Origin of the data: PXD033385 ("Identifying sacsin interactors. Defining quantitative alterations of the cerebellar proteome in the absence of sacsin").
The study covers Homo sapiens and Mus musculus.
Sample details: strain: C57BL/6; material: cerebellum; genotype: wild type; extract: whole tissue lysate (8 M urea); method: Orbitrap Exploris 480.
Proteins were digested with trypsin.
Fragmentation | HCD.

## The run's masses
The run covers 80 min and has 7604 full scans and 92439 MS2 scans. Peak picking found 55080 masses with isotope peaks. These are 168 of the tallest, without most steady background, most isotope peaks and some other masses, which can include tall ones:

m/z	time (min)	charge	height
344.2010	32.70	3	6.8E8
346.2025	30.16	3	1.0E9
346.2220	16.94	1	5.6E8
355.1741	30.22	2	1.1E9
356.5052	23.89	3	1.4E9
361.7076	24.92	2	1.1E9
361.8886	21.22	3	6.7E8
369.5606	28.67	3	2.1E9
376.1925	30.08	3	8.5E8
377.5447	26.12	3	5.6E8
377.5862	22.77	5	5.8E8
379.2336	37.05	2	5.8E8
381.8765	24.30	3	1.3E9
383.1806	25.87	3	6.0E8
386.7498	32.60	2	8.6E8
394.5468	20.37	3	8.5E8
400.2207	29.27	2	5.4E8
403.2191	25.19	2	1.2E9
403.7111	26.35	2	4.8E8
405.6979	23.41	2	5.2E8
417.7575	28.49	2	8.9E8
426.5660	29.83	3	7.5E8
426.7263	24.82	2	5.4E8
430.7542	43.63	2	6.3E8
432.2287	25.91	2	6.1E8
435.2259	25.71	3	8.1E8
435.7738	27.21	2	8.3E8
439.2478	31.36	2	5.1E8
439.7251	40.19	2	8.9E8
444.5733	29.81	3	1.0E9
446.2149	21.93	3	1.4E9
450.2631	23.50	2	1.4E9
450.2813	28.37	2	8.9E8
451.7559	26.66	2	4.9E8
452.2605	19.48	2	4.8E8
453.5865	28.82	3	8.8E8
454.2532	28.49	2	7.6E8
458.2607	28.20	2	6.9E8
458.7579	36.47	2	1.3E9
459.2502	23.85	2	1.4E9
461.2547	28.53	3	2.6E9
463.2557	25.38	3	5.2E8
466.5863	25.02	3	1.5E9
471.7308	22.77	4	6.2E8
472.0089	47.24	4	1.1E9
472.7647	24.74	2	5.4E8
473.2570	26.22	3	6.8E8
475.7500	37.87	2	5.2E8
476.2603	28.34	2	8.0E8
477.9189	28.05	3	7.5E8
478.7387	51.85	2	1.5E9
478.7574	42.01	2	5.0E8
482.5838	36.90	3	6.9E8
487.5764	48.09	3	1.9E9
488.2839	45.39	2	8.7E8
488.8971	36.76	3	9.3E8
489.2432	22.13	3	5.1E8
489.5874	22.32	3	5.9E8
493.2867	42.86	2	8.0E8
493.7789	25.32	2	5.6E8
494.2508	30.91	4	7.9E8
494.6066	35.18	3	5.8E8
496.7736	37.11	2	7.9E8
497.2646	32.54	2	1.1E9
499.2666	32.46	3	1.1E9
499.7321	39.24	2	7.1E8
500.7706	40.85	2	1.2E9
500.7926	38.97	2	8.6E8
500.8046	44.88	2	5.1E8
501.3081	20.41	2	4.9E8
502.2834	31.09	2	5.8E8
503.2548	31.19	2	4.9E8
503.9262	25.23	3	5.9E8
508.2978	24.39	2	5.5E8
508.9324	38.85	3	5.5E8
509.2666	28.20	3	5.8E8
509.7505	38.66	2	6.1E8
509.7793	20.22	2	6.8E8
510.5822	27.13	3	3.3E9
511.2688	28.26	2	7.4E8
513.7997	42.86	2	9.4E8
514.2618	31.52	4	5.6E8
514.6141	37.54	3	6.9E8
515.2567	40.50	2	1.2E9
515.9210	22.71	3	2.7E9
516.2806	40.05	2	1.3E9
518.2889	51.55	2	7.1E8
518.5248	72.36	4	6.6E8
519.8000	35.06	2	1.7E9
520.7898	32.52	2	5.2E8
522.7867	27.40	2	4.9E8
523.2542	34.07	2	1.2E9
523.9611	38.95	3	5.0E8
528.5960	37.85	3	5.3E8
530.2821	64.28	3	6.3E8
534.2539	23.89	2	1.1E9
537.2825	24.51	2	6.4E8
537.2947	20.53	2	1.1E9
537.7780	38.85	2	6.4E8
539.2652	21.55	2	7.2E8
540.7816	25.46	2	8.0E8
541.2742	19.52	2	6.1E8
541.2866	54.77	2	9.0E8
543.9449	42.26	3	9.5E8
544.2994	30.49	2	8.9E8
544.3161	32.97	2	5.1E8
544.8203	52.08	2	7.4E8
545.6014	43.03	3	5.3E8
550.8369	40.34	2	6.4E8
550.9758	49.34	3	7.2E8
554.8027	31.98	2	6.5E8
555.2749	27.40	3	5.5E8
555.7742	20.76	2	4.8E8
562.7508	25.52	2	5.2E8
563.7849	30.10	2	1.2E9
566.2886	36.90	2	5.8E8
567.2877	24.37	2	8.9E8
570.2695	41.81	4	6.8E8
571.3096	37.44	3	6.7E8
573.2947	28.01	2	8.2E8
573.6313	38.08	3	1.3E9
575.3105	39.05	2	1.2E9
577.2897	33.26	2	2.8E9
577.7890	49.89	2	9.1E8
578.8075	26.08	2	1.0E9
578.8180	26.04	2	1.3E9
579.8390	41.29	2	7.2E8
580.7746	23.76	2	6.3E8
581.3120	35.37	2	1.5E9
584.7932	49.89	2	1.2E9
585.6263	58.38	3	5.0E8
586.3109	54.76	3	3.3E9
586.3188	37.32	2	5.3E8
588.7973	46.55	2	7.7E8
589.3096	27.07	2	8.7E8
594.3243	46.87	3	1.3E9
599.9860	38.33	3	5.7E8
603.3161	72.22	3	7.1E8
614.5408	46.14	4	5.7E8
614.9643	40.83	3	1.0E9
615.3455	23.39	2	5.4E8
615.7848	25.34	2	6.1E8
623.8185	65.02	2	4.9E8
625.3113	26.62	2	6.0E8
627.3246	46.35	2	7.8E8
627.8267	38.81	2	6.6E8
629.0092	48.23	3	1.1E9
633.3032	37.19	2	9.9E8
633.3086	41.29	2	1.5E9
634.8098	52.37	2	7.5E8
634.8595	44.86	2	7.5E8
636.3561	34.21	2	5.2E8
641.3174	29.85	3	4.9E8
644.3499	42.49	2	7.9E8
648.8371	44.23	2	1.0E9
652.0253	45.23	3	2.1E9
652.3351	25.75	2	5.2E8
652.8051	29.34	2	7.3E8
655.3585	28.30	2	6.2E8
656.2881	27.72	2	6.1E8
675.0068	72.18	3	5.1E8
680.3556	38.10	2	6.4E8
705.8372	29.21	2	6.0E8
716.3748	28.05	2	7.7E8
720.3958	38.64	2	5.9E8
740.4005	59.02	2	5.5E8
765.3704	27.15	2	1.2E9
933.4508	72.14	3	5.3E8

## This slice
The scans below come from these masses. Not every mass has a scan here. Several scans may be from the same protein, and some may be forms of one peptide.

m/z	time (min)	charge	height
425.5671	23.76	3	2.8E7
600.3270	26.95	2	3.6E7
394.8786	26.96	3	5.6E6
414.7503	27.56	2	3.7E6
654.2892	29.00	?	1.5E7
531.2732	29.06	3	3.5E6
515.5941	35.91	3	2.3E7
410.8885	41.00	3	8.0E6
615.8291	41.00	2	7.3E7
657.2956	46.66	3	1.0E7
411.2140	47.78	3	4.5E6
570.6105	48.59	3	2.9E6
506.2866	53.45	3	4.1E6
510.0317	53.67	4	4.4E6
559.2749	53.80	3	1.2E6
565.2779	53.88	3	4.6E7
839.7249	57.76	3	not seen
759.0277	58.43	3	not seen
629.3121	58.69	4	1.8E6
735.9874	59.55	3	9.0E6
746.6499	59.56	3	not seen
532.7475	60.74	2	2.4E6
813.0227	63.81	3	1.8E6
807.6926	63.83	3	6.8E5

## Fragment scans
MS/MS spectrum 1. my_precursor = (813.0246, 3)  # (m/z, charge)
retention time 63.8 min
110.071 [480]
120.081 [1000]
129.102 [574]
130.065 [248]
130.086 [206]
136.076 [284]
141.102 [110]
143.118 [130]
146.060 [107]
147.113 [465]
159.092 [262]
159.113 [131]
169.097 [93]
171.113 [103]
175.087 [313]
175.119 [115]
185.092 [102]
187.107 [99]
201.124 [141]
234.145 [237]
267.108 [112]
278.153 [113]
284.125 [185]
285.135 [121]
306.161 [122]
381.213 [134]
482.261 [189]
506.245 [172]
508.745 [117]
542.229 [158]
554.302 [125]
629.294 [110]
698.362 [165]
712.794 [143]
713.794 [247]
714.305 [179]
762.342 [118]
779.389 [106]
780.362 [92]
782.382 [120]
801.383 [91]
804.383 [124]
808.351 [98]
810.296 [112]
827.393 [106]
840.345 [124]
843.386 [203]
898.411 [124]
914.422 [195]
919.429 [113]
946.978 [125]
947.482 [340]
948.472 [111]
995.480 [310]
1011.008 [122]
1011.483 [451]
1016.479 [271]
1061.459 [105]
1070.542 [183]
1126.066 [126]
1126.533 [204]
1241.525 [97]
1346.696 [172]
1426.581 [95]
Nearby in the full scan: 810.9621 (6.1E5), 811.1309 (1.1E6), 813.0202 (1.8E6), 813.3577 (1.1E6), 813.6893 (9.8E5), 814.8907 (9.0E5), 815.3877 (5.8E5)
Assignment: FWAHEHW[+31.9898]GLDDPADVM[+15.9949]TFSK
Match confidence: possible, 50%
Other possibilities: FW[+31.9898]AHEHWGLDDPADVM[+15.9949]TFSK, unlikely, 35%; none of these, unlikely, 15%
Ion assignments (best match): {"imm(F)": 120.081, "y1-H2O": 129.102, "imm(H)": 110.071, "y1": 147.113, "y9": 1011.483, "y9-CH4SO": 947.482, "imm(W)": 159.092, "b11^2+": 713.794, "y2": 234.145, "y1-NH3": 130.086, "y7": 843.386, "y8": 914.422, "y4": 482.261, "int DPA": 284.125, "y9^2+": 506.245, "b8^2+": 542.229, "y3": 381.213, "int GL-CO": 143.118, "a2": 306.161, "int HE": 267.108, "int PA-CO": 141.102, "y5": 629.294, "y7-CH4SO": 779.389, "int GL": 171.113, "b6": 808.351, "y11": 1241.525, "b11": 1426.581, "int PA": 169.097, "a6": 780.362}

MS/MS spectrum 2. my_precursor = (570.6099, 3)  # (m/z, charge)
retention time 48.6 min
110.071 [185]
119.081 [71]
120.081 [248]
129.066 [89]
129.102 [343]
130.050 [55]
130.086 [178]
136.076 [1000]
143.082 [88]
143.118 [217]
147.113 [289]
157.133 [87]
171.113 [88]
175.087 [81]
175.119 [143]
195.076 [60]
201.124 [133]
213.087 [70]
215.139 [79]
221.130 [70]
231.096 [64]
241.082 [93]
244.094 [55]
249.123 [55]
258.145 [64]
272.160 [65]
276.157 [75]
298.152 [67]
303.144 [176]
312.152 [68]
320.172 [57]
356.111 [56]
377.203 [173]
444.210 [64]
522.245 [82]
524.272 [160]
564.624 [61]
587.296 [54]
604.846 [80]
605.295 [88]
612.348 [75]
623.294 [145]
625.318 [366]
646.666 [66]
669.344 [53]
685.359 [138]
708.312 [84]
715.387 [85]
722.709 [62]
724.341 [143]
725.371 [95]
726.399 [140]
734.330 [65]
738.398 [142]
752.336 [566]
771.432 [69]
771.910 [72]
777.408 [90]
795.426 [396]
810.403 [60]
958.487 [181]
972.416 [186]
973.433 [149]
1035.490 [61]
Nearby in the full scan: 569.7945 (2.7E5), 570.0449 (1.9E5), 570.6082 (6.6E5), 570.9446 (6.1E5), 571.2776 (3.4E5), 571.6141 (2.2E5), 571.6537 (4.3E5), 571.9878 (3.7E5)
Assignment: YRW[+15.9949]TEYGLTFTEK
Match confidence: probable, 90%
Ion assignments: {"imm(Y)": 136.076, "b5": 752.336, "y7": 795.426, "y5": 625.318, "y1-H2O": 129.102, "y1": 147.113, "imm(F)": 120.081, "int GL-CO": 143.118, "b7": 972.416, "y8": 958.487, "y1-NH3": 130.086, "b2-NH3": 303.144, "y3": 377.203, "y4": 524.272, "b4": 623.294, "a5": 724.341, "y6": 738.398, "y7-H2O": 777.408, "int GL": 171.113, "b3": 522.245, "int LT": 215.139, "y2": 276.157, "int TE-H2O": 213.087, "int TF-CO": 221.130, "b4^2+": 312.152, "int GLT": 272.160, "b5-H2O": 734.330, "int TE": 231.096, "y2-H2O": 258.145, "b2": 320.172, "int TF": 249.123}

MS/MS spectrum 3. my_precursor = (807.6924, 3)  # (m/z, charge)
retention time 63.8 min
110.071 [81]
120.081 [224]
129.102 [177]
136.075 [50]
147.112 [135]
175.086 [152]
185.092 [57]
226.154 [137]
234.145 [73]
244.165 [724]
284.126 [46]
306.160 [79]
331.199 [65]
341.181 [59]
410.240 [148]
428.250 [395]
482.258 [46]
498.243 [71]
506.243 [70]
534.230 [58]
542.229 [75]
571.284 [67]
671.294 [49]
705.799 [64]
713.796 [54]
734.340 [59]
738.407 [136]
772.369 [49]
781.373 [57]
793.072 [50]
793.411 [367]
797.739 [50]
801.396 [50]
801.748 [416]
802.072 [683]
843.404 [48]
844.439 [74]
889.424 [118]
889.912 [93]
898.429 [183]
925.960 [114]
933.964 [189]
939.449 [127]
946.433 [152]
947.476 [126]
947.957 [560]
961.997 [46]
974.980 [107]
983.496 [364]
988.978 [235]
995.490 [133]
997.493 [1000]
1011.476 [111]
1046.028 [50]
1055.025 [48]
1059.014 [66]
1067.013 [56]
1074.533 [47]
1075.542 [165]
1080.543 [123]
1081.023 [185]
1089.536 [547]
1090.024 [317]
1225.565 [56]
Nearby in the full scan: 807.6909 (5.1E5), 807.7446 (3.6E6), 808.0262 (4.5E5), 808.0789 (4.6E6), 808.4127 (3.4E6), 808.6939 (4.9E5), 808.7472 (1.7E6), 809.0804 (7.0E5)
Assignment: FWAHEHW[+15.9949]GLDDPADVM[+15.9949]TFSK
Match confidence: unlikely, 15%
Other possibilities: FWAHEH[+15.9949]W[+15.9949]GLDDPADVMTFSK, unlikely, 5%; FWAHEH[+15.9949]WGLDDPADVM[+15.9949]TFSK, unlikely, 5%; none of these, likely, 75%
Ion assignments (best match): {"imm(F)": 120.081, "y1-H2O": 129.102, "y1": 147.112, "y9": 1011.476, "imm(H)": 110.071, "a2": 306.160, "y2": 234.145, "y9^2+": 506.243, "b11^2+": 705.799, "b8^2+": 534.230, "b5": 671.294, "y7": 843.404, "y4": 482.258}

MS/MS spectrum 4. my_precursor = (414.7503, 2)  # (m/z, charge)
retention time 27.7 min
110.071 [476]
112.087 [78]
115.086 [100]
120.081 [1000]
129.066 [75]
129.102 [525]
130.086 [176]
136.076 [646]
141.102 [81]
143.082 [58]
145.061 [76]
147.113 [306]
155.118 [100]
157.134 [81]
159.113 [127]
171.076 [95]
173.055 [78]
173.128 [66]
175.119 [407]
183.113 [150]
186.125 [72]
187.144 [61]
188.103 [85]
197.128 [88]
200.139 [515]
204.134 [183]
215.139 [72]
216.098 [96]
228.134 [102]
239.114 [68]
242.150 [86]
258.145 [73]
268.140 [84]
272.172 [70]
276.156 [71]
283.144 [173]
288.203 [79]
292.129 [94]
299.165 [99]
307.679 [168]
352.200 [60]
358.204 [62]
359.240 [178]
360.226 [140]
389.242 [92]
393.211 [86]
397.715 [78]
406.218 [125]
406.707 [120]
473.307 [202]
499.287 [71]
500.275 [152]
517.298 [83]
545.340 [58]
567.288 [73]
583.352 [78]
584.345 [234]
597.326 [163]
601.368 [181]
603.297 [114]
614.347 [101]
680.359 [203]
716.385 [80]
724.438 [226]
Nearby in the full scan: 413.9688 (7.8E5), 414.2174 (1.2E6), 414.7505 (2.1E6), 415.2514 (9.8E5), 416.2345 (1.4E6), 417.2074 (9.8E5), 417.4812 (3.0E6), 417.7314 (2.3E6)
Assignment: NLQLGVGK
Match confidence: confident, 99%
Ion assignments: {"y1-H2O": 129.102, "a2": 200.139, "y1": 147.113, "y6-NH3": 584.345, "y5": 473.307, "y2": 204.134, "y6": 601.368, "y1-NH3": 130.086, "y4": 360.226, "b2": 228.134, "y2-H2O": 186.125}

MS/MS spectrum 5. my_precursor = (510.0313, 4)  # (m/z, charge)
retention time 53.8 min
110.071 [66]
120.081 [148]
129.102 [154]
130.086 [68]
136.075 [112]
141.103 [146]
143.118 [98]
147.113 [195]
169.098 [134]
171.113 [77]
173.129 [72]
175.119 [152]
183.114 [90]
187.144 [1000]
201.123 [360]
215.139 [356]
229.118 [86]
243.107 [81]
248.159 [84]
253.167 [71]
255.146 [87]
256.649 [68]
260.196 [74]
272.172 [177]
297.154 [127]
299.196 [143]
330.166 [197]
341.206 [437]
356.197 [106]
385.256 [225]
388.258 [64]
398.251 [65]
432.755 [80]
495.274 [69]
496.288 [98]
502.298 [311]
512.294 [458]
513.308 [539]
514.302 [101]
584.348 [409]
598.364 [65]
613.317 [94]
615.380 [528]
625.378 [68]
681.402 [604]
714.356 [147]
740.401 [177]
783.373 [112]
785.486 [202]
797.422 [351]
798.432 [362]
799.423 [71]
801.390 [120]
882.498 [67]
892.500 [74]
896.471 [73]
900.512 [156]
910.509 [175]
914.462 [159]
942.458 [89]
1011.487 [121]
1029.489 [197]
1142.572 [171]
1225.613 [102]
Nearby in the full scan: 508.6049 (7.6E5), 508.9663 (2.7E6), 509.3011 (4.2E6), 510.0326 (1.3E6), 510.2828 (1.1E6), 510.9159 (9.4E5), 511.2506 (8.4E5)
Assignment: TLDISNNRLESLPAQLPR
Match confidence: confident, 99%
Ion assignments: {"a2": 187.144, "y6": 681.402, "y4": 513.308, "y6^2+": 341.206, "y5": 584.348, "int IS": 201.123, "b2": 215.139, "y3": 385.256, "b3": 330.166, "y2": 272.172, "b8": 914.462, "y1": 175.119, "int PA-CO": 141.103, "int PA": 169.098, "int PAQ": 297.154, "b11-H2O": 1225.613, "y4-NH3": 496.288, "b11-H2O^2+": 613.317, "int IS-H2O": 183.114, "y2-NH3": 255.146, "int LD": 229.118, "y8-NH3^2+": 432.755, "int IS-CO": 173.129}
Further peaks fit a co-eluting peptide: LRQNLDGLLNQLK [z=3] - y1 147.113, y2 260.196, y3 388.258, b3 398.251, y4 502.298, b4 512.294, y5 615.380, b5 625.378, b6 740.401, y7 785.486, b7 797.422, y8 900.512, b8 910.509

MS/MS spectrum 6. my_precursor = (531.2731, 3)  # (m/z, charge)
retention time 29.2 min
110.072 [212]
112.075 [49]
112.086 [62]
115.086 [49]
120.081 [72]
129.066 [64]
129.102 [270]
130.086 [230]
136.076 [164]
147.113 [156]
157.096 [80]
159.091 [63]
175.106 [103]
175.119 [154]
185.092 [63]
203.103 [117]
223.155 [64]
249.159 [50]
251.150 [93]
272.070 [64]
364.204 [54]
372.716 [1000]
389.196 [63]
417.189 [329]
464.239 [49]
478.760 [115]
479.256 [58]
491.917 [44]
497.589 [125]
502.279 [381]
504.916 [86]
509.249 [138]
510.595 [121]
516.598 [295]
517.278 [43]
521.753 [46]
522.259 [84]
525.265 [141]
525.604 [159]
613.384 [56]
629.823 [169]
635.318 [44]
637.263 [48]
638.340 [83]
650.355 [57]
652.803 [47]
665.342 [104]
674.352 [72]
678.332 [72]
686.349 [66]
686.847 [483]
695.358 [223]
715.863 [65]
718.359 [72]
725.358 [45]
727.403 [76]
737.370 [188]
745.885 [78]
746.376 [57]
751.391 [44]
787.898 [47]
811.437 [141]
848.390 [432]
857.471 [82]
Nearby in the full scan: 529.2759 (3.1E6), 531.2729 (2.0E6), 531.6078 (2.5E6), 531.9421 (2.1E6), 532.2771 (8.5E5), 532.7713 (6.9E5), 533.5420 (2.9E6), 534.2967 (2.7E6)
Assignment: TTNYRPDWNRLR
Match confidence: confident, 99%
Ion assignments: {"y5^2+": 372.716, "y10-NH3^2+": 686.847, "b7": 848.390, "y10^2+": 695.358, "y11-NH3^2+": 737.370, "y9-NH3^2+": 629.823, "imm(Y)": 136.076, "parent-NH3^3+": 525.604, "y1": 175.119, "y11^3+": 497.589, "b2": 203.103, "y7^2+": 478.760, "a2": 175.106, "y9^2+": 638.340, "y11^2+": 745.885, "y5-NH3": 727.403, "y10-H2O^2+": 686.349, "b2-H2O": 185.092, "imm(W)": 159.091, "imm(R-NH3)": 112.086, "y5-NH3^2+": 364.204}

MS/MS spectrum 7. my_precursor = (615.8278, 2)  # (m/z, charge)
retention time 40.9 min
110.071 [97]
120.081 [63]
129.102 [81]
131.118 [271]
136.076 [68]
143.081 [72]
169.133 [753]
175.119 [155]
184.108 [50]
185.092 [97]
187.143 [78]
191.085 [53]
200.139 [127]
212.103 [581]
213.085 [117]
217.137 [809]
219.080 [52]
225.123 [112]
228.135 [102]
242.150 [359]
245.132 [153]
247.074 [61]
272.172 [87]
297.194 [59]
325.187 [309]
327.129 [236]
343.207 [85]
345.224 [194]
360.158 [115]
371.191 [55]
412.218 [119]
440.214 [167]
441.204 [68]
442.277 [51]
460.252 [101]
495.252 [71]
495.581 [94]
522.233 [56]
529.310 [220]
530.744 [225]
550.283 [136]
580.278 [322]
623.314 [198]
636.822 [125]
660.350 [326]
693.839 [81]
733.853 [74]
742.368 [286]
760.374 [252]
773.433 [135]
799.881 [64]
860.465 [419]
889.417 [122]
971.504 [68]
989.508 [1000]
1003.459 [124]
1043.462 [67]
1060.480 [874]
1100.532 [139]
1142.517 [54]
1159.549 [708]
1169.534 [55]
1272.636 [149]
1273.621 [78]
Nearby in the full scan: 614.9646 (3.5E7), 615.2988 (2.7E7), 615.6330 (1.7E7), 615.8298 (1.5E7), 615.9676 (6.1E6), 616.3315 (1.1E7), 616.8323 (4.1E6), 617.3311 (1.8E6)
Assignment: LQESLMSVAPR
Match confidence: confident, 99%
Ion assignments: {"y9": 989.508, "y8": 860.465, "b2": 242.150, "y6": 660.350, "y5": 529.310, "b4-H2O": 440.214, "y1": 175.119, "y10-NH3": 1100.532, "y10-H2O^2+": 550.283, "y7": 773.433, "b2-NH3": 225.123, "y2": 272.172, "y3": 343.207, "y9^2+": 495.252, "y9-H2O": 971.504, "b3": 371.191, "y4": 442.277}
Further peaks fit a co-eluting peptide: IMDPNIVGNEHYDVAR [z=3] - b2 245.132, y3 345.224, b3 360.158, y4 460.252, y5 623.314, y6 760.374, y7 889.417, y8 1003.459, y9 1060.480, y10 1159.549, y11 1272.636

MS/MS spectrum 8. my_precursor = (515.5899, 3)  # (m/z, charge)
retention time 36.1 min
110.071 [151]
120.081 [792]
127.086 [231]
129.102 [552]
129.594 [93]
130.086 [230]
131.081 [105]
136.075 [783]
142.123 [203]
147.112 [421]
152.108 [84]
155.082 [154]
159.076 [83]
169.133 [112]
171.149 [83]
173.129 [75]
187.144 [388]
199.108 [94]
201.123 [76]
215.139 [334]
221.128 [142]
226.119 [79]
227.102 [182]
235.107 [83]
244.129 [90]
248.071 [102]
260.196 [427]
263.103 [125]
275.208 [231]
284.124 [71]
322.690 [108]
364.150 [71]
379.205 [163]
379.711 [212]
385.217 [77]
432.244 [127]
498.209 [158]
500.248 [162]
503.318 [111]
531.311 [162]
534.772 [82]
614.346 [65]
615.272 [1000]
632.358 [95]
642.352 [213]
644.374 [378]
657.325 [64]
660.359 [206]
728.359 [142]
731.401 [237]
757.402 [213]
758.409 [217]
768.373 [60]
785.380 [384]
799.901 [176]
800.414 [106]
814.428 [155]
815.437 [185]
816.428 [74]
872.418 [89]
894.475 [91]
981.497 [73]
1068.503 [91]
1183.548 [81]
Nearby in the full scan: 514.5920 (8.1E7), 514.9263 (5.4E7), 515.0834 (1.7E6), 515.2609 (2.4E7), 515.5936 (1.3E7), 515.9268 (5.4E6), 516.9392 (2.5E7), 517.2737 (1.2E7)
Assignment: none found

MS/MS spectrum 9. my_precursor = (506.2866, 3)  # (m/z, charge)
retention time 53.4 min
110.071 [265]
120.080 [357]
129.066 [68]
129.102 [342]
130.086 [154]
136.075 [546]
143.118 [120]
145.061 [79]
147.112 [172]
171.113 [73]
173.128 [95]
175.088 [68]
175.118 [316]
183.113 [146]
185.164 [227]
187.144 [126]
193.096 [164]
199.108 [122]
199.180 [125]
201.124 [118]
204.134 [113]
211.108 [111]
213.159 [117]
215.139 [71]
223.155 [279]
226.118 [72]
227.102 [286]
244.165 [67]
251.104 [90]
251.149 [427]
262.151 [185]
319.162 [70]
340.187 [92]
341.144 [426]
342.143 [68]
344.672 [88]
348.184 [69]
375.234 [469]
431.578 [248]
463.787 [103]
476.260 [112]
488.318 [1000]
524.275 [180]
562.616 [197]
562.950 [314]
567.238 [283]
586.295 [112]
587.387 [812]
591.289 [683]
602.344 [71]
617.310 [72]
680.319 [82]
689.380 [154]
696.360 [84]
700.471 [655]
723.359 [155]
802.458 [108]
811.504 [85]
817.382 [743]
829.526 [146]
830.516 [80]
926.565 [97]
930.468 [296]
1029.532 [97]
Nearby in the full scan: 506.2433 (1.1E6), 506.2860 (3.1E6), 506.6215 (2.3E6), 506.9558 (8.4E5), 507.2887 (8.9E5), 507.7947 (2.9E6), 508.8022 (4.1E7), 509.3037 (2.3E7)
Assignment: HLPGADPELVLLSR
Match confidence: confident, 99%
Ion assignments: {"y4": 488.318, "y5": 587.387, "b8": 817.382, "b6": 591.289, "y6": 700.471, "y3": 375.234, "b2": 251.149, "int PGAD": 341.144, "y1": 175.118, "b9": 930.468, "int PE": 227.102, "int PGADPE": 567.238, "a2": 223.155, "imm(H)": 110.071, "int LV-CO": 185.164, "y2": 262.151, "int LS-H2O": 183.113, "int PE-CO": 199.108, "int LS": 201.124, "int LV": 213.159, "b5": 476.260, "y8^2+": 463.787, "y8": 926.565, "b10": 1029.532, "int LS-CO": 173.128, "int PEL": 340.187, "b7^2+": 344.672, "y7-H2O": 811.504, "int PGA": 226.118, "int GA": 129.066}

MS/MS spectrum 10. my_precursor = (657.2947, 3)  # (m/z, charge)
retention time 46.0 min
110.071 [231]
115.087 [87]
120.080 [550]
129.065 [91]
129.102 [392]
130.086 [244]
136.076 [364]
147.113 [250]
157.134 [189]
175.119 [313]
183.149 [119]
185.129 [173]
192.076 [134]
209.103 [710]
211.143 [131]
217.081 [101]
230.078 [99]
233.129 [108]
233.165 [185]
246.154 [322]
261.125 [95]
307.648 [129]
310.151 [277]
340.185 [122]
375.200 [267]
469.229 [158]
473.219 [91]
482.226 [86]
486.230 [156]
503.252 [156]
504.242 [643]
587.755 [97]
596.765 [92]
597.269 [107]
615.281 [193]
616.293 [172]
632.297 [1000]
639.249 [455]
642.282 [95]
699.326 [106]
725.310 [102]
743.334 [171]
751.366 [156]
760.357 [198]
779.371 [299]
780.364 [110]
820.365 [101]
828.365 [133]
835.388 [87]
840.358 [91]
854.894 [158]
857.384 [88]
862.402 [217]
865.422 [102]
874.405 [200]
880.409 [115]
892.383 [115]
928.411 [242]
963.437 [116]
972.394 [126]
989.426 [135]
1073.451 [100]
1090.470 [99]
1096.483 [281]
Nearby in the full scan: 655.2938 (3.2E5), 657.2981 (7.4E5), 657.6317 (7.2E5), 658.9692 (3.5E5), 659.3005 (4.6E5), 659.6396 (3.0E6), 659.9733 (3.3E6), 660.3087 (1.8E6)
Assignment: YPLEEFTTDNQQEEAR
Match confidence: confident, 99%
Ion assignments: {"b5": 632.297, "y4": 504.242, "imm(F)": 120.080, "imm(Y)": 136.076, "y2": 246.154, "y1": 175.119, "b6": 779.371, "b9": 1096.483, "y3": 375.200, "b7-H2O": 862.402, "y7": 874.405, "y6": 760.357, "y5-NH3": 615.281, "y6-NH3": 743.334, "int PLEE": 469.229, "a6": 751.366, "b4": 503.252, "y4-H2O": 486.230, "y8": 989.426, "int PL": 211.143, "y5-H2O^2+": 307.648, "y8-NH3": 972.394, "int PLE": 340.185, "int PL-CO": 183.149, "b8-H2O": 963.437, "b7": 880.409, "a2": 233.129, "y12-H2O^2+": 725.310, "int TD": 217.081, "y9-NH3": 1073.451, "int DN": 230.078, "y9": 1090.470, "y10-NH3^2+": 587.755, "b2": 261.125, "y7-NH3": 857.384}

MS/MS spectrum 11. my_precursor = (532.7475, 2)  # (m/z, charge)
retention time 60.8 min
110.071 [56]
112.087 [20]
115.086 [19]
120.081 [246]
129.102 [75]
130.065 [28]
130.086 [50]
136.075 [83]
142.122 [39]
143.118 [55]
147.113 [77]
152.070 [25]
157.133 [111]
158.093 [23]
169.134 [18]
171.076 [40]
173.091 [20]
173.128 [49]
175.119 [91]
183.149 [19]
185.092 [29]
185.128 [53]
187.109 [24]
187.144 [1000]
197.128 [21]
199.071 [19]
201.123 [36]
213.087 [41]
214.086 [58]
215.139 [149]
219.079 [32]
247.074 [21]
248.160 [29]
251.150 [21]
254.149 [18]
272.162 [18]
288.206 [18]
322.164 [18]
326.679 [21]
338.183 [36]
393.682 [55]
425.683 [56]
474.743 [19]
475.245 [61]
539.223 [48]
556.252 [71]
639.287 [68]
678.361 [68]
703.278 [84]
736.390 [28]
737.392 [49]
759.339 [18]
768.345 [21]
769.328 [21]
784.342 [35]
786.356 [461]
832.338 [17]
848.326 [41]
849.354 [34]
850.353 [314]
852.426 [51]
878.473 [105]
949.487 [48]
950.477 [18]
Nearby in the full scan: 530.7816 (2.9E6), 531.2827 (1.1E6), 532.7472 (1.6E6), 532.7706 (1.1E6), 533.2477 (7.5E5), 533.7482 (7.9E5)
Assignment: TIFM[+15.9949]W[+31.9898]YR
Match confidence: probable, 90%
Ion assignments: {"a2": 187.144, "y5-CH4SO": 786.356, "y5": 850.353, "imm(F)": 120.081, "b2": 215.139, "y1": 175.119, "y4": 703.278, "imm(Y)": 136.075, "y3": 556.252, "y4-CH4SO": 639.287, "y5^2+": 425.683, "y5-CH4SO^2+": 393.682, "y3-NH3": 539.223, "y2": 338.183, "y1-NH3": 158.093, "b2-H2O": 197.128, "imm(R-NH3)": 112.087}

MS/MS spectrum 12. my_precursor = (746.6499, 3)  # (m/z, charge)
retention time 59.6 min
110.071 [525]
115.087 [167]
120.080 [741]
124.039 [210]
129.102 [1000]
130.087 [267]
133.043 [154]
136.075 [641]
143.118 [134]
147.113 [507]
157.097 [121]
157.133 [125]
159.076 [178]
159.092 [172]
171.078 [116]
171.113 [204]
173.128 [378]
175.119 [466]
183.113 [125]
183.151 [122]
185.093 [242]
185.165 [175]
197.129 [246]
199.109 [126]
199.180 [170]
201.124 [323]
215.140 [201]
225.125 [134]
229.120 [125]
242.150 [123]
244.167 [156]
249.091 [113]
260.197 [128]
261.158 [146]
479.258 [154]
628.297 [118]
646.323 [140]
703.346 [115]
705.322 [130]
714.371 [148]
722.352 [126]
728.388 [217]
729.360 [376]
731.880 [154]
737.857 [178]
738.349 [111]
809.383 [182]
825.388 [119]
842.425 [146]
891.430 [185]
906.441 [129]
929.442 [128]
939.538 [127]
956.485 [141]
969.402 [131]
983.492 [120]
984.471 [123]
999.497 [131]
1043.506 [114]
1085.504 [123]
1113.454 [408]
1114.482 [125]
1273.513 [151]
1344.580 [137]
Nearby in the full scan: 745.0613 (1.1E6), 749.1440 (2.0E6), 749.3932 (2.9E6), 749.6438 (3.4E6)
Assignment: GM[+15.9949]SQLITM[+15.9949]AC[+57.0215]GSC[+57.0215]SNENAFK
Match confidence: probable, 90%
Ion assignments: {"y1-H2O": 129.102, "imm(F)": 120.080, "y1": 147.113, "y10": 1113.454, "b7-H2O": 729.360, "y1-NH3": 130.087, "y7": 809.383, "y4": 479.258, "imm(C(cam))": 133.043, "y11": 1273.513, "b6": 646.323, "y8": 969.402, "y6-NH3": 705.322, "y6": 722.352, "y3^2+": 183.113}

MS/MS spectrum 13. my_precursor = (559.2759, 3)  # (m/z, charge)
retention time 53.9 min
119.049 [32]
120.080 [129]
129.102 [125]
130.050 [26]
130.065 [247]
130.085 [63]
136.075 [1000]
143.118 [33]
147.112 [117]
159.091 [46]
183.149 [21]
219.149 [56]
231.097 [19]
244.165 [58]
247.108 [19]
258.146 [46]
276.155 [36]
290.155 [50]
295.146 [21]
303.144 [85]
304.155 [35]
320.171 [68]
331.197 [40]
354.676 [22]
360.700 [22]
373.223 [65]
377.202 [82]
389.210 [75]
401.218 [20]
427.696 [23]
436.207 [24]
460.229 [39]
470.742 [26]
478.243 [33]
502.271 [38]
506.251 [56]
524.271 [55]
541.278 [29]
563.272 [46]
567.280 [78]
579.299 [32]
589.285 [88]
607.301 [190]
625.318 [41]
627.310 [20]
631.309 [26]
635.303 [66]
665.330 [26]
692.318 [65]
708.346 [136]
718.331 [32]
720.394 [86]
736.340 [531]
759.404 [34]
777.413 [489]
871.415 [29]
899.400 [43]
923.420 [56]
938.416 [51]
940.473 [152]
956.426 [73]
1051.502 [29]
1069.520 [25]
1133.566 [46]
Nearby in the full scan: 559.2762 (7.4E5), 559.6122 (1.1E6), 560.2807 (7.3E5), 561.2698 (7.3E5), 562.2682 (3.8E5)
Assignment: not identified

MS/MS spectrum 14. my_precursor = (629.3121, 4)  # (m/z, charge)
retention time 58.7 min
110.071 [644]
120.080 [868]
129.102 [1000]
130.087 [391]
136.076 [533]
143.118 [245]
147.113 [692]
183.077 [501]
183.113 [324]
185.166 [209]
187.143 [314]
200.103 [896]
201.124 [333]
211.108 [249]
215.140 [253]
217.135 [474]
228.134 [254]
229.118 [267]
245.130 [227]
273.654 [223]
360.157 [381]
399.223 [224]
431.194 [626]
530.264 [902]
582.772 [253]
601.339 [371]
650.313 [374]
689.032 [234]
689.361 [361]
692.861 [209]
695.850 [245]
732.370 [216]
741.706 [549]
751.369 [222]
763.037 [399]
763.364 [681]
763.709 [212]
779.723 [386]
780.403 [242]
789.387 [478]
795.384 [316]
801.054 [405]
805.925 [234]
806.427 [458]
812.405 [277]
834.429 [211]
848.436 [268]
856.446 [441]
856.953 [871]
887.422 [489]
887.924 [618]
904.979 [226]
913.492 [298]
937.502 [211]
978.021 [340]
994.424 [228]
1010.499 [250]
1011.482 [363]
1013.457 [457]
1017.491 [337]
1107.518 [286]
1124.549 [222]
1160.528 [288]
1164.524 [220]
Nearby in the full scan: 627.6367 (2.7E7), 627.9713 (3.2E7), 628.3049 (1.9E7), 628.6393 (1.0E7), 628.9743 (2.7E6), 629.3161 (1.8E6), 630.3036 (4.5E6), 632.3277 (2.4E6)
Assignment: LNSDFDRYLLLM[+15.9949]DLQDRNEK
Match confidence: probable, 90%
Ion assignments: {"y1-H2O": 129.102, "imm(F)": 120.080, "y1": 147.113, "imm(Y)": 136.076, "y6": 789.387, "y19^3+": 801.054, "y18^3+": 763.037, "y1-NH3": 130.087, "y8": 1017.491, "b9-NH3": 1107.518, "b2": 228.134, "y9^2+": 582.772, "b2-NH3": 211.108, "y11^2+": 695.850, "b8-NH3": 994.424, "y4^2+": 273.654, "b9": 1124.549, "y9": 1164.524}

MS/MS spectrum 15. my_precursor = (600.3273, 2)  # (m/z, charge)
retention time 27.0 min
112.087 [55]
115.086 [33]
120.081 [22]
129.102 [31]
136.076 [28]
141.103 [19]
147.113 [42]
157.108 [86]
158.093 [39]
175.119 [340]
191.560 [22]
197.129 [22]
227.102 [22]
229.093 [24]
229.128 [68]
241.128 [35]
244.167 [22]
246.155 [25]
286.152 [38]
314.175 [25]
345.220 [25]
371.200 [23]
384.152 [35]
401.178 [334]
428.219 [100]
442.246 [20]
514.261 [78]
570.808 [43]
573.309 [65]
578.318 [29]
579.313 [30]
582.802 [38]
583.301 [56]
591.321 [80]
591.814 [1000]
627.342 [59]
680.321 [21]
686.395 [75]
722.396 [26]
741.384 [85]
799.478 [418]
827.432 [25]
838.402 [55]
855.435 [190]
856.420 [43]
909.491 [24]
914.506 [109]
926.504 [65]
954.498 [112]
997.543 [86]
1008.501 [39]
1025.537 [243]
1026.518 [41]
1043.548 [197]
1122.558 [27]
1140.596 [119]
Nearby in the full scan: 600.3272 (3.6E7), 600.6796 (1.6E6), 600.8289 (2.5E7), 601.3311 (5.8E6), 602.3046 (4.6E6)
Assignment: REDLLNNVAR
Match confidence: confident, 99%
Ion assignments: {"parent-NH3^2+": 591.814, "y7": 799.478, "y1": 175.119, "b3": 401.178, "b9": 1025.537, "y9": 1043.548, "b7": 855.435, "b8": 954.498, "y8": 914.506, "b7^2+": 428.219, "y1-H2O": 157.108, "a9": 997.543, "b6": 741.384, "parent-H2O^2+": 591.321, "b4": 514.261, "y6": 686.395, "y2-NH3": 229.128, "a8": 926.504, "y5": 573.309, "b5": 627.342, "imm(R-NH3)": 112.087, "b7-NH3": 838.402, "y9-NH3": 1026.518, "b9-NH3": 1008.501, "y1-NH3": 158.093, "b2": 286.152, "b3-NH3": 384.152, "b5^2+": 314.175, "y3": 345.220, "y2": 246.155, "a7": 827.432, "int NN": 229.093, "b6^2+": 371.200, "y4-NH3": 442.246}

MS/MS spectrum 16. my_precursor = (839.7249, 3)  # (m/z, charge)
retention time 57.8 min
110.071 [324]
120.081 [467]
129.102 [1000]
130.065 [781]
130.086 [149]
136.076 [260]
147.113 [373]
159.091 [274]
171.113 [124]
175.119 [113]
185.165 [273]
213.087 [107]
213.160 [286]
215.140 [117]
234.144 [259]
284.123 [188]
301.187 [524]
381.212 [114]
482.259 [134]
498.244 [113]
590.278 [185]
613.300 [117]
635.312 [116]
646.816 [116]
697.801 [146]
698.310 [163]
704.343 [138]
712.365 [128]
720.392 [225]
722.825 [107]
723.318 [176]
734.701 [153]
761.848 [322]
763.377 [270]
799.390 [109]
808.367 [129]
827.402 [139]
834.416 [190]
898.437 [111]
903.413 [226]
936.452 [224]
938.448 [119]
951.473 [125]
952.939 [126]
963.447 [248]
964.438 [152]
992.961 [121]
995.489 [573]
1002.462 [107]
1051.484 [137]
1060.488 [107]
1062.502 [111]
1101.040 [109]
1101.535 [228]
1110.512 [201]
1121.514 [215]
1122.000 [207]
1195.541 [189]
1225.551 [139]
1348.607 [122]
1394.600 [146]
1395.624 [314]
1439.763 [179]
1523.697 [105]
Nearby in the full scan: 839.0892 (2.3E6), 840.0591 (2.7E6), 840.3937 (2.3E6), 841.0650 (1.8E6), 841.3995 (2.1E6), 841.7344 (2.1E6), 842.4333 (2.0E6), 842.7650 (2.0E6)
Assignment: KFWAHEHWGLDDPADVMTFSK
Match confidence: confident, 99%
Ion assignments: {"y1-H2O": 129.102, "y9": 995.489, "imm(F)": 120.081, "y1": 147.113, "imm(H)": 110.071, "b12^2+": 761.848, "y13": 1395.624, "imm(W)": 159.091, "y2": 234.144, "b15^2+": 903.413, "b7": 936.452, "y19^2+": 1121.514, "y10": 1110.512, "int DPA": 284.123, "b9^2+": 590.278, "y1-NH3": 130.086, "y11": 1225.551, "y7": 827.402, "b11^2+": 704.343, "y4": 482.259, "y6": 712.365, "b16^2+": 952.939, "int GL": 171.113, "y17^2+": 992.961, "y5": 613.300, "b10^2+": 646.816, "y3": 381.212, "y9^2+": 498.244, "y8": 898.437, "b6": 799.390, "b18-NH3^2+": 1060.488, "int DP": 213.087}

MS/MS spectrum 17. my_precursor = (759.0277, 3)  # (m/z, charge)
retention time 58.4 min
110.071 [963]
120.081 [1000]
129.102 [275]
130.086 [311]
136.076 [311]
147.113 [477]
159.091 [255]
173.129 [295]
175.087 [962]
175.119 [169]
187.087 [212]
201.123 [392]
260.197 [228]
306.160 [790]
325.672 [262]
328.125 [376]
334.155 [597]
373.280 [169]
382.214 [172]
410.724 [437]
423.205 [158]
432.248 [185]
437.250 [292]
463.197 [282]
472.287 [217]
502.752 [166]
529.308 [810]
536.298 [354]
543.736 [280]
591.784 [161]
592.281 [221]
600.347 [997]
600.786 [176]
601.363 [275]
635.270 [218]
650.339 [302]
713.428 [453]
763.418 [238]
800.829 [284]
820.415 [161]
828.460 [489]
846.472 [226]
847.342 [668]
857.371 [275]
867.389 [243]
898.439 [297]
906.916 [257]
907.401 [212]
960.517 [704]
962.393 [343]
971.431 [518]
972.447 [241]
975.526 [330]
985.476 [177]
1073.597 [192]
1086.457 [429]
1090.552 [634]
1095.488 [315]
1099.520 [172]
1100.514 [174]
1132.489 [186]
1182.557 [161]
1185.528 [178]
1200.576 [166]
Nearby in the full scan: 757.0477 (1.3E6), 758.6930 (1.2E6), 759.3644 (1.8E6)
Assignment: REHINLGC[+47.9847]DVDFDIAGPSIR
Match confidence: probable, 90%
Ion assignments: {"imm(F)": 120.081, "y6": 600.347, "imm(H)": 110.071, "y5": 529.308, "y10": 1090.552, "b8": 971.431, "y8": 828.460, "y7": 713.428, "b7^2+": 410.724, "b9": 1086.457, "int SI": 201.123, "b4": 536.298, "y9": 975.526, "b5": 650.339, "int SI-CO": 173.129, "b9^2+": 543.736, "b5^2+": 325.672, "b6": 763.418, "y4": 472.287, "b10": 1185.528, "b6^2+": 382.214, "y1": 175.119, "b3": 423.205}

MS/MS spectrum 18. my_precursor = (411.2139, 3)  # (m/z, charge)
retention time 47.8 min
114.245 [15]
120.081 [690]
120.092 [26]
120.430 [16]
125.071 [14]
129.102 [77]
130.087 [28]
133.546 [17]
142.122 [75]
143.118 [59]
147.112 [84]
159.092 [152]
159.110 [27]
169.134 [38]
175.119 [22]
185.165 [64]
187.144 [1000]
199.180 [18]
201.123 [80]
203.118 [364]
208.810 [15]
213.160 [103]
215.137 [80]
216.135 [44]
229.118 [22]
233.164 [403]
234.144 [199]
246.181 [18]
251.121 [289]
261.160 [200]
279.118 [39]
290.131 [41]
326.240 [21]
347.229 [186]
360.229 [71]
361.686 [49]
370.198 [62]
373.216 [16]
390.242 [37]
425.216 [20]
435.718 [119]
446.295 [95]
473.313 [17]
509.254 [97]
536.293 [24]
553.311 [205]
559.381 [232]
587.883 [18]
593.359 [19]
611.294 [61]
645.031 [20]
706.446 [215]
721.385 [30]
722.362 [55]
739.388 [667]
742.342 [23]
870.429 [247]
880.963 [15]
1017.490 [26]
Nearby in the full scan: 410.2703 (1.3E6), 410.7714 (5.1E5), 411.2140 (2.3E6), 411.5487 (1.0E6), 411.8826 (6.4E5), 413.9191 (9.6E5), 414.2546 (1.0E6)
Against scan 11, the neutral mass is about 167.14 Da heavier. The peaks in common include scan 11's b2. Shifted by that mass, divided by the ion's charge: that scan's y4 to 870.429 (y6 here), y5 to 1017.490 (y7 here), y5^2+ to 509.254 (y7^2+ here).
Assignment: TIFMWYRSK
Match confidence: confident, 99%
Ion assignments: {"a2": 187.144, "imm(F)": 120.081, "y5": 739.388, "int IF-CO": 233.164, "int FM-CO": 251.121, "y6": 870.429, "y4": 553.311, "int IF": 261.160, "y2": 234.144, "imm(W)": 159.092, "y6^2+": 435.718, "y7^2+": 509.254, "y1": 147.112, "b2": 215.137, "y1-H2O": 129.102, "y5^2+": 370.198, "y5-NH3": 722.362, "y5-NH3^2+": 361.686, "y2-H2O": 216.135, "int FM": 279.118, "y3": 390.242, "y5-H2O": 721.385, "y1-NH3": 130.087, "y7": 1017.490, "y4-NH3": 536.293, "y3-NH3": 373.216}

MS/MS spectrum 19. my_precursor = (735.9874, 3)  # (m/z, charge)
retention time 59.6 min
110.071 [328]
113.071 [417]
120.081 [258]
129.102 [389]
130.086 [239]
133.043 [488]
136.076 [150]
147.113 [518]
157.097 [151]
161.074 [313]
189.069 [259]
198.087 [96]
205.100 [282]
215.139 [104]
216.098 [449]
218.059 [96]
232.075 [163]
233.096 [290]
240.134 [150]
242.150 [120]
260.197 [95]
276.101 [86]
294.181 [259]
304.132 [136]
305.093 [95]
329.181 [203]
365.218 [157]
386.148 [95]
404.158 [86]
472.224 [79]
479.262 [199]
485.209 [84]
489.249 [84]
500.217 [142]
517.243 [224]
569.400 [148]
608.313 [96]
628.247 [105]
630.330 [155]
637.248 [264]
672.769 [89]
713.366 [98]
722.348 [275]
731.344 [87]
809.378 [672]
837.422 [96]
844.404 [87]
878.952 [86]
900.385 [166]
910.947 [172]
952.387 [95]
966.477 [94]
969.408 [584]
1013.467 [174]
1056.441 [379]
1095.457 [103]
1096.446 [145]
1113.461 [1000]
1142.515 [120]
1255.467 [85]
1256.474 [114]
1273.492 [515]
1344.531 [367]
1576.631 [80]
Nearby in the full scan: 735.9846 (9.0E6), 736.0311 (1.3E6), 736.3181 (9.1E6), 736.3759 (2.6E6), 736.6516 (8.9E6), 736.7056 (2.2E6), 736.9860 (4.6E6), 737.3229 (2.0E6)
Relative to scan 12, this peptide measures about 31.99 Da lighter. The peaks in common include scan 12's y1, y4, y6, y7, y8, y10 and y11.
Assignment: GMSQLITMAC[+57.0215]GSC[+57.0215]SNENAFK
Match confidence: confident, 99%
Ion assignments: {"y10": 1113.461, "y7": 809.378, "y8": 969.408, "y1": 147.113, "y11": 1273.492, "imm(C(cam))": 133.043, "int SQ": 216.098, "y1-H2O": 129.102, "y9": 1056.441, "y12": 1344.531, "a2": 161.074, "int TM": 233.096, "int TM-CO": 205.100, "y6": 722.348, "y11^2+": 637.248, "b2": 189.069, "y2": 294.181, "imm(F)": 120.081, "y1-NH3": 130.086, "b5": 517.243, "int SQL": 329.181, "y4": 479.262, "int AC[+57.0215]": 232.075, "y3": 365.218, "b6": 630.330, "y4^2+": 240.134, "b5-NH3": 500.217, "int TMA": 304.132, "int QL": 242.150, "y11-NH3": 1256.474, "y11-H2O^2+": 628.247, "int IT": 215.139, "y10-H2O": 1095.457, "b7-H2O": 713.366, "int C[+57.0215]G": 218.059, "int SQ-H2O": 198.087, "b4-H2O": 386.148, "y8-NH3": 952.387, "int C[+57.0215]GS": 305.093, "y12^2+": 672.769, "b8-H2O": 844.404, "b3": 276.101, "b4": 404.158, "a5": 489.249, "y8^2+": 485.209, "y14": 1576.631}

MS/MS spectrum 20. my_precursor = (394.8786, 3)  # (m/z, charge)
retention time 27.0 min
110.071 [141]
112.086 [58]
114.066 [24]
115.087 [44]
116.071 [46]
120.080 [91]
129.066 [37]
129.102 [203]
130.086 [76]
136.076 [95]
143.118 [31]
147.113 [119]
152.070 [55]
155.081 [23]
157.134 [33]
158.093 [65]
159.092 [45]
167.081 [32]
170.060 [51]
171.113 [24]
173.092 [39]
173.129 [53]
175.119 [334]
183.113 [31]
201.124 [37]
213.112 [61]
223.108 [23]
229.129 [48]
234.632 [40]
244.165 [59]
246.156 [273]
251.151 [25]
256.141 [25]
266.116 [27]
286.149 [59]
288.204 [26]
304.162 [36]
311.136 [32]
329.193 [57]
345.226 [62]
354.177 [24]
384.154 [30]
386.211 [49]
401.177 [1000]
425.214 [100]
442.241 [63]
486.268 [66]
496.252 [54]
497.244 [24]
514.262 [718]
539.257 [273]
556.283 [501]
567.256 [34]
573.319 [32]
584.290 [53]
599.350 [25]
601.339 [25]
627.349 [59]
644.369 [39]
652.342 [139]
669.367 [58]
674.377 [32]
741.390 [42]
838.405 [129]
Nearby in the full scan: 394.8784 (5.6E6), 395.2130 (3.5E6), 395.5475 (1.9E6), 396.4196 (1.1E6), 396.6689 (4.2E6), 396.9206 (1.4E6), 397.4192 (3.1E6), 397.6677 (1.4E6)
Compared with scan 15, this peptide measures about 17.03 Da lighter. Recurring here: scan 15's b2, b3, b4, b5, b6, y1, y2 and y3. Shifted by that mass: that scan's b7 to 838.405, y5 to 556.283, y6 to 669.367.
Assignment: REDLLNN[-17.0265]VAR
Match confidence: probable, 90%
Ion assignments: {"b3": 401.177, "b4": 514.262, "y5": 556.283, "y1": 175.119, "y5-NH3": 539.257, "y2": 246.156, "y6-NH3": 652.342, "b7": 838.405, "y4-NH3": 425.214, "a4": 486.268, "y1-NH3": 158.093, "y4": 442.241, "y3": 345.226, "y4-NH3^2+": 213.112, "b2": 286.149, "b5": 627.349, "imm(R-NH3)": 112.086, "y6": 669.367, "b4-H2O": 496.252, "y2-NH3": 229.129, "b6": 741.390, "int NN[-17.0265]V": 311.136, "int VA-CO": 143.118, "b3-NH3": 384.154, "a5": 599.350, "int VA": 171.113}

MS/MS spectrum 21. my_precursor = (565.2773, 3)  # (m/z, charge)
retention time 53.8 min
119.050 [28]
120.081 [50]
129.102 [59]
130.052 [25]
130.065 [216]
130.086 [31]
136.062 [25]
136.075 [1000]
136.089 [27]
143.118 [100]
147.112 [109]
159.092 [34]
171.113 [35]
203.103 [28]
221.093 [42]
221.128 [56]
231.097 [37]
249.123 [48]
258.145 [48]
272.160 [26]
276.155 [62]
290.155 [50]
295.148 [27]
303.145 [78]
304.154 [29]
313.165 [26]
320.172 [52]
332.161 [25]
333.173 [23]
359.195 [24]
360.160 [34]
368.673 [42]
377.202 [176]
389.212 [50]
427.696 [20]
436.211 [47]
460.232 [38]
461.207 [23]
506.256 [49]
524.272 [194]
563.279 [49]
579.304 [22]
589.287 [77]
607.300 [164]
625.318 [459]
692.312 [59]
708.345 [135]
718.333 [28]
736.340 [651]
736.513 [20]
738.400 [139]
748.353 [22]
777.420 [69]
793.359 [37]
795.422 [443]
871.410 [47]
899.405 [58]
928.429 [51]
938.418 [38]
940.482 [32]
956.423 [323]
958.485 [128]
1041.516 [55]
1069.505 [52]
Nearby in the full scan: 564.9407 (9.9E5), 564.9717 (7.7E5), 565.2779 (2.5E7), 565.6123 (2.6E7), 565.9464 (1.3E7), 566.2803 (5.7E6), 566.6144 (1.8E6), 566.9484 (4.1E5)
Compared with scan 2, this peptide measures about 16.00 Da lighter. Shared peaks include scan 2's y1, y2, y3, y4, y5, y6, y7 and y8. Shifted by that mass, divided by the ion's charge: that scan's b3 to 506.256, b4 to 607.300, b4^2+ to 304.154, b5 to 736.340, b7 to 956.423.
Assignment: YRWTEYGLTFTEK
Match confidence: confident, 99%
Ion assignments: {"imm(Y)": 136.075, "b5": 736.340, "y5": 625.318, "y7": 795.422, "b7": 956.423, "y4": 524.272, "y3": 377.202, "b4": 607.300, "y6": 738.400, "a5": 708.345, "y8": 958.485, "y1": 147.112, "int GL-CO": 143.118, "b2-NH3": 303.145, "b4-H2O": 589.287, "y7-H2O": 777.420, "y2": 276.155, "y1-H2O": 129.102, "b6": 899.405, "int TF-CO": 221.128, "a8": 1041.516, "b2": 320.172, "b8": 1069.505, "a7": 928.429, "imm(F)": 120.081, "y7-H2O^2+": 389.212, "b3": 506.256, "int TF": 249.123, "y2-H2O": 258.145, "a6": 871.410, "int YG": 221.093, "b5^2+": 368.673, "b7-H2O": 938.418, "int TE": 231.097, "int GL": 171.113, "imm(W)": 159.092, "b5-NH3^2+": 360.160, "y8-H2O": 940.482, "y1-NH3": 130.086, "b4^2+": 304.154, "b5-H2O": 718.333, "int TE-CO": 203.103, "b4-H2O^2+": 295.148, "int GLT": 272.160, "y5^2+": 313.165, "y3-H2O": 359.195, "a4": 579.304}

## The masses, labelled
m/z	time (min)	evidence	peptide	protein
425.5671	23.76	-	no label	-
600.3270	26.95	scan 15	REDLLNNVAR	Abat
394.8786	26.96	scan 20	REDLLNN[-17.0265]VAR	Abat
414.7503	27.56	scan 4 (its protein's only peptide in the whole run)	NLQLGVGK	Mctp1 (rests on one peptide)
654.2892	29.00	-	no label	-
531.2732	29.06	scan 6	TTNYRPDWNRLR	Selenom
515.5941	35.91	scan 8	no label	-
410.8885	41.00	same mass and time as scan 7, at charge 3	LQESLMSVAPR	Abat
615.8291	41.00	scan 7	LQESLMSVAPR	Abat
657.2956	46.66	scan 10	YPLEEFTTDNQQEEAR	Abat
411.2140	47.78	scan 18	TIFMWYRSK	Abat
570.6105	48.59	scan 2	YRW[+15.9949]TEYGLTFTEK	Vdac1
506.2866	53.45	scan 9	HLPGADPELVLLSR	Selenom
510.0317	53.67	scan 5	TLDISNNRLESLPAQLPR	Omg
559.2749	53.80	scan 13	no label	-
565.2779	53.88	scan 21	YRWTEYGLTFTEK	Vdac1
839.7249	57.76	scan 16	KFWAHEHWGLDDPADVMTFSK	Abat
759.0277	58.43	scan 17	REHINLGC[+47.9847]DVDFDIAGPSIR	Vdac1
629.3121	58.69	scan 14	LNSDFDRYLLLM[+15.9949]DLQDRNEK	Me1
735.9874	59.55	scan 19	GMSQLITMAC[+57.0215]GSC[+57.0215]SNENAFK	Abat
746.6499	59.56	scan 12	GM[+15.9949]SQLITM[+15.9949]AC[+57.0215]GSC[+57.0215]SNENAFK	Abat
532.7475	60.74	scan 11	TIFM[+15.9949]W[+31.9898]YR	Abat
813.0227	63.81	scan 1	FWAHEHW[+31.9898]GLDDPADVM[+15.9949]TFSK (site uncertain)	Abat
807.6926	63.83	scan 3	FWAHEHW[+15.9949]GLDDPADVM[+15.9949]TFSK (only a guess)	Abat, if the peptide is right

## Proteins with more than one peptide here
- Scans 1, 7, 10, 11, 12, 15, 16, 18, 19 and 20: 8 peptides of 4-aminobutyrate aminotransferase, mitochondrial (Abat, P61922). These scans cover residues 143-182, 253-268, 337-357 and 401-410 of its 500 residues. Scan 3 may belong here too.
- Scans 2, 17 and 21: 2 peptides of Non-selective voltage-gated ion channel VDAC1 (Vdac1, Q60932). These scans cover residues 75-87 and 133-152 of its 296 residues.
- Scans 6 and 9: 2 peptides of Selenoprotein M (Selenom, Q8VHC3). These scans cover residues 24-35 and 74-87 of its 145 residues.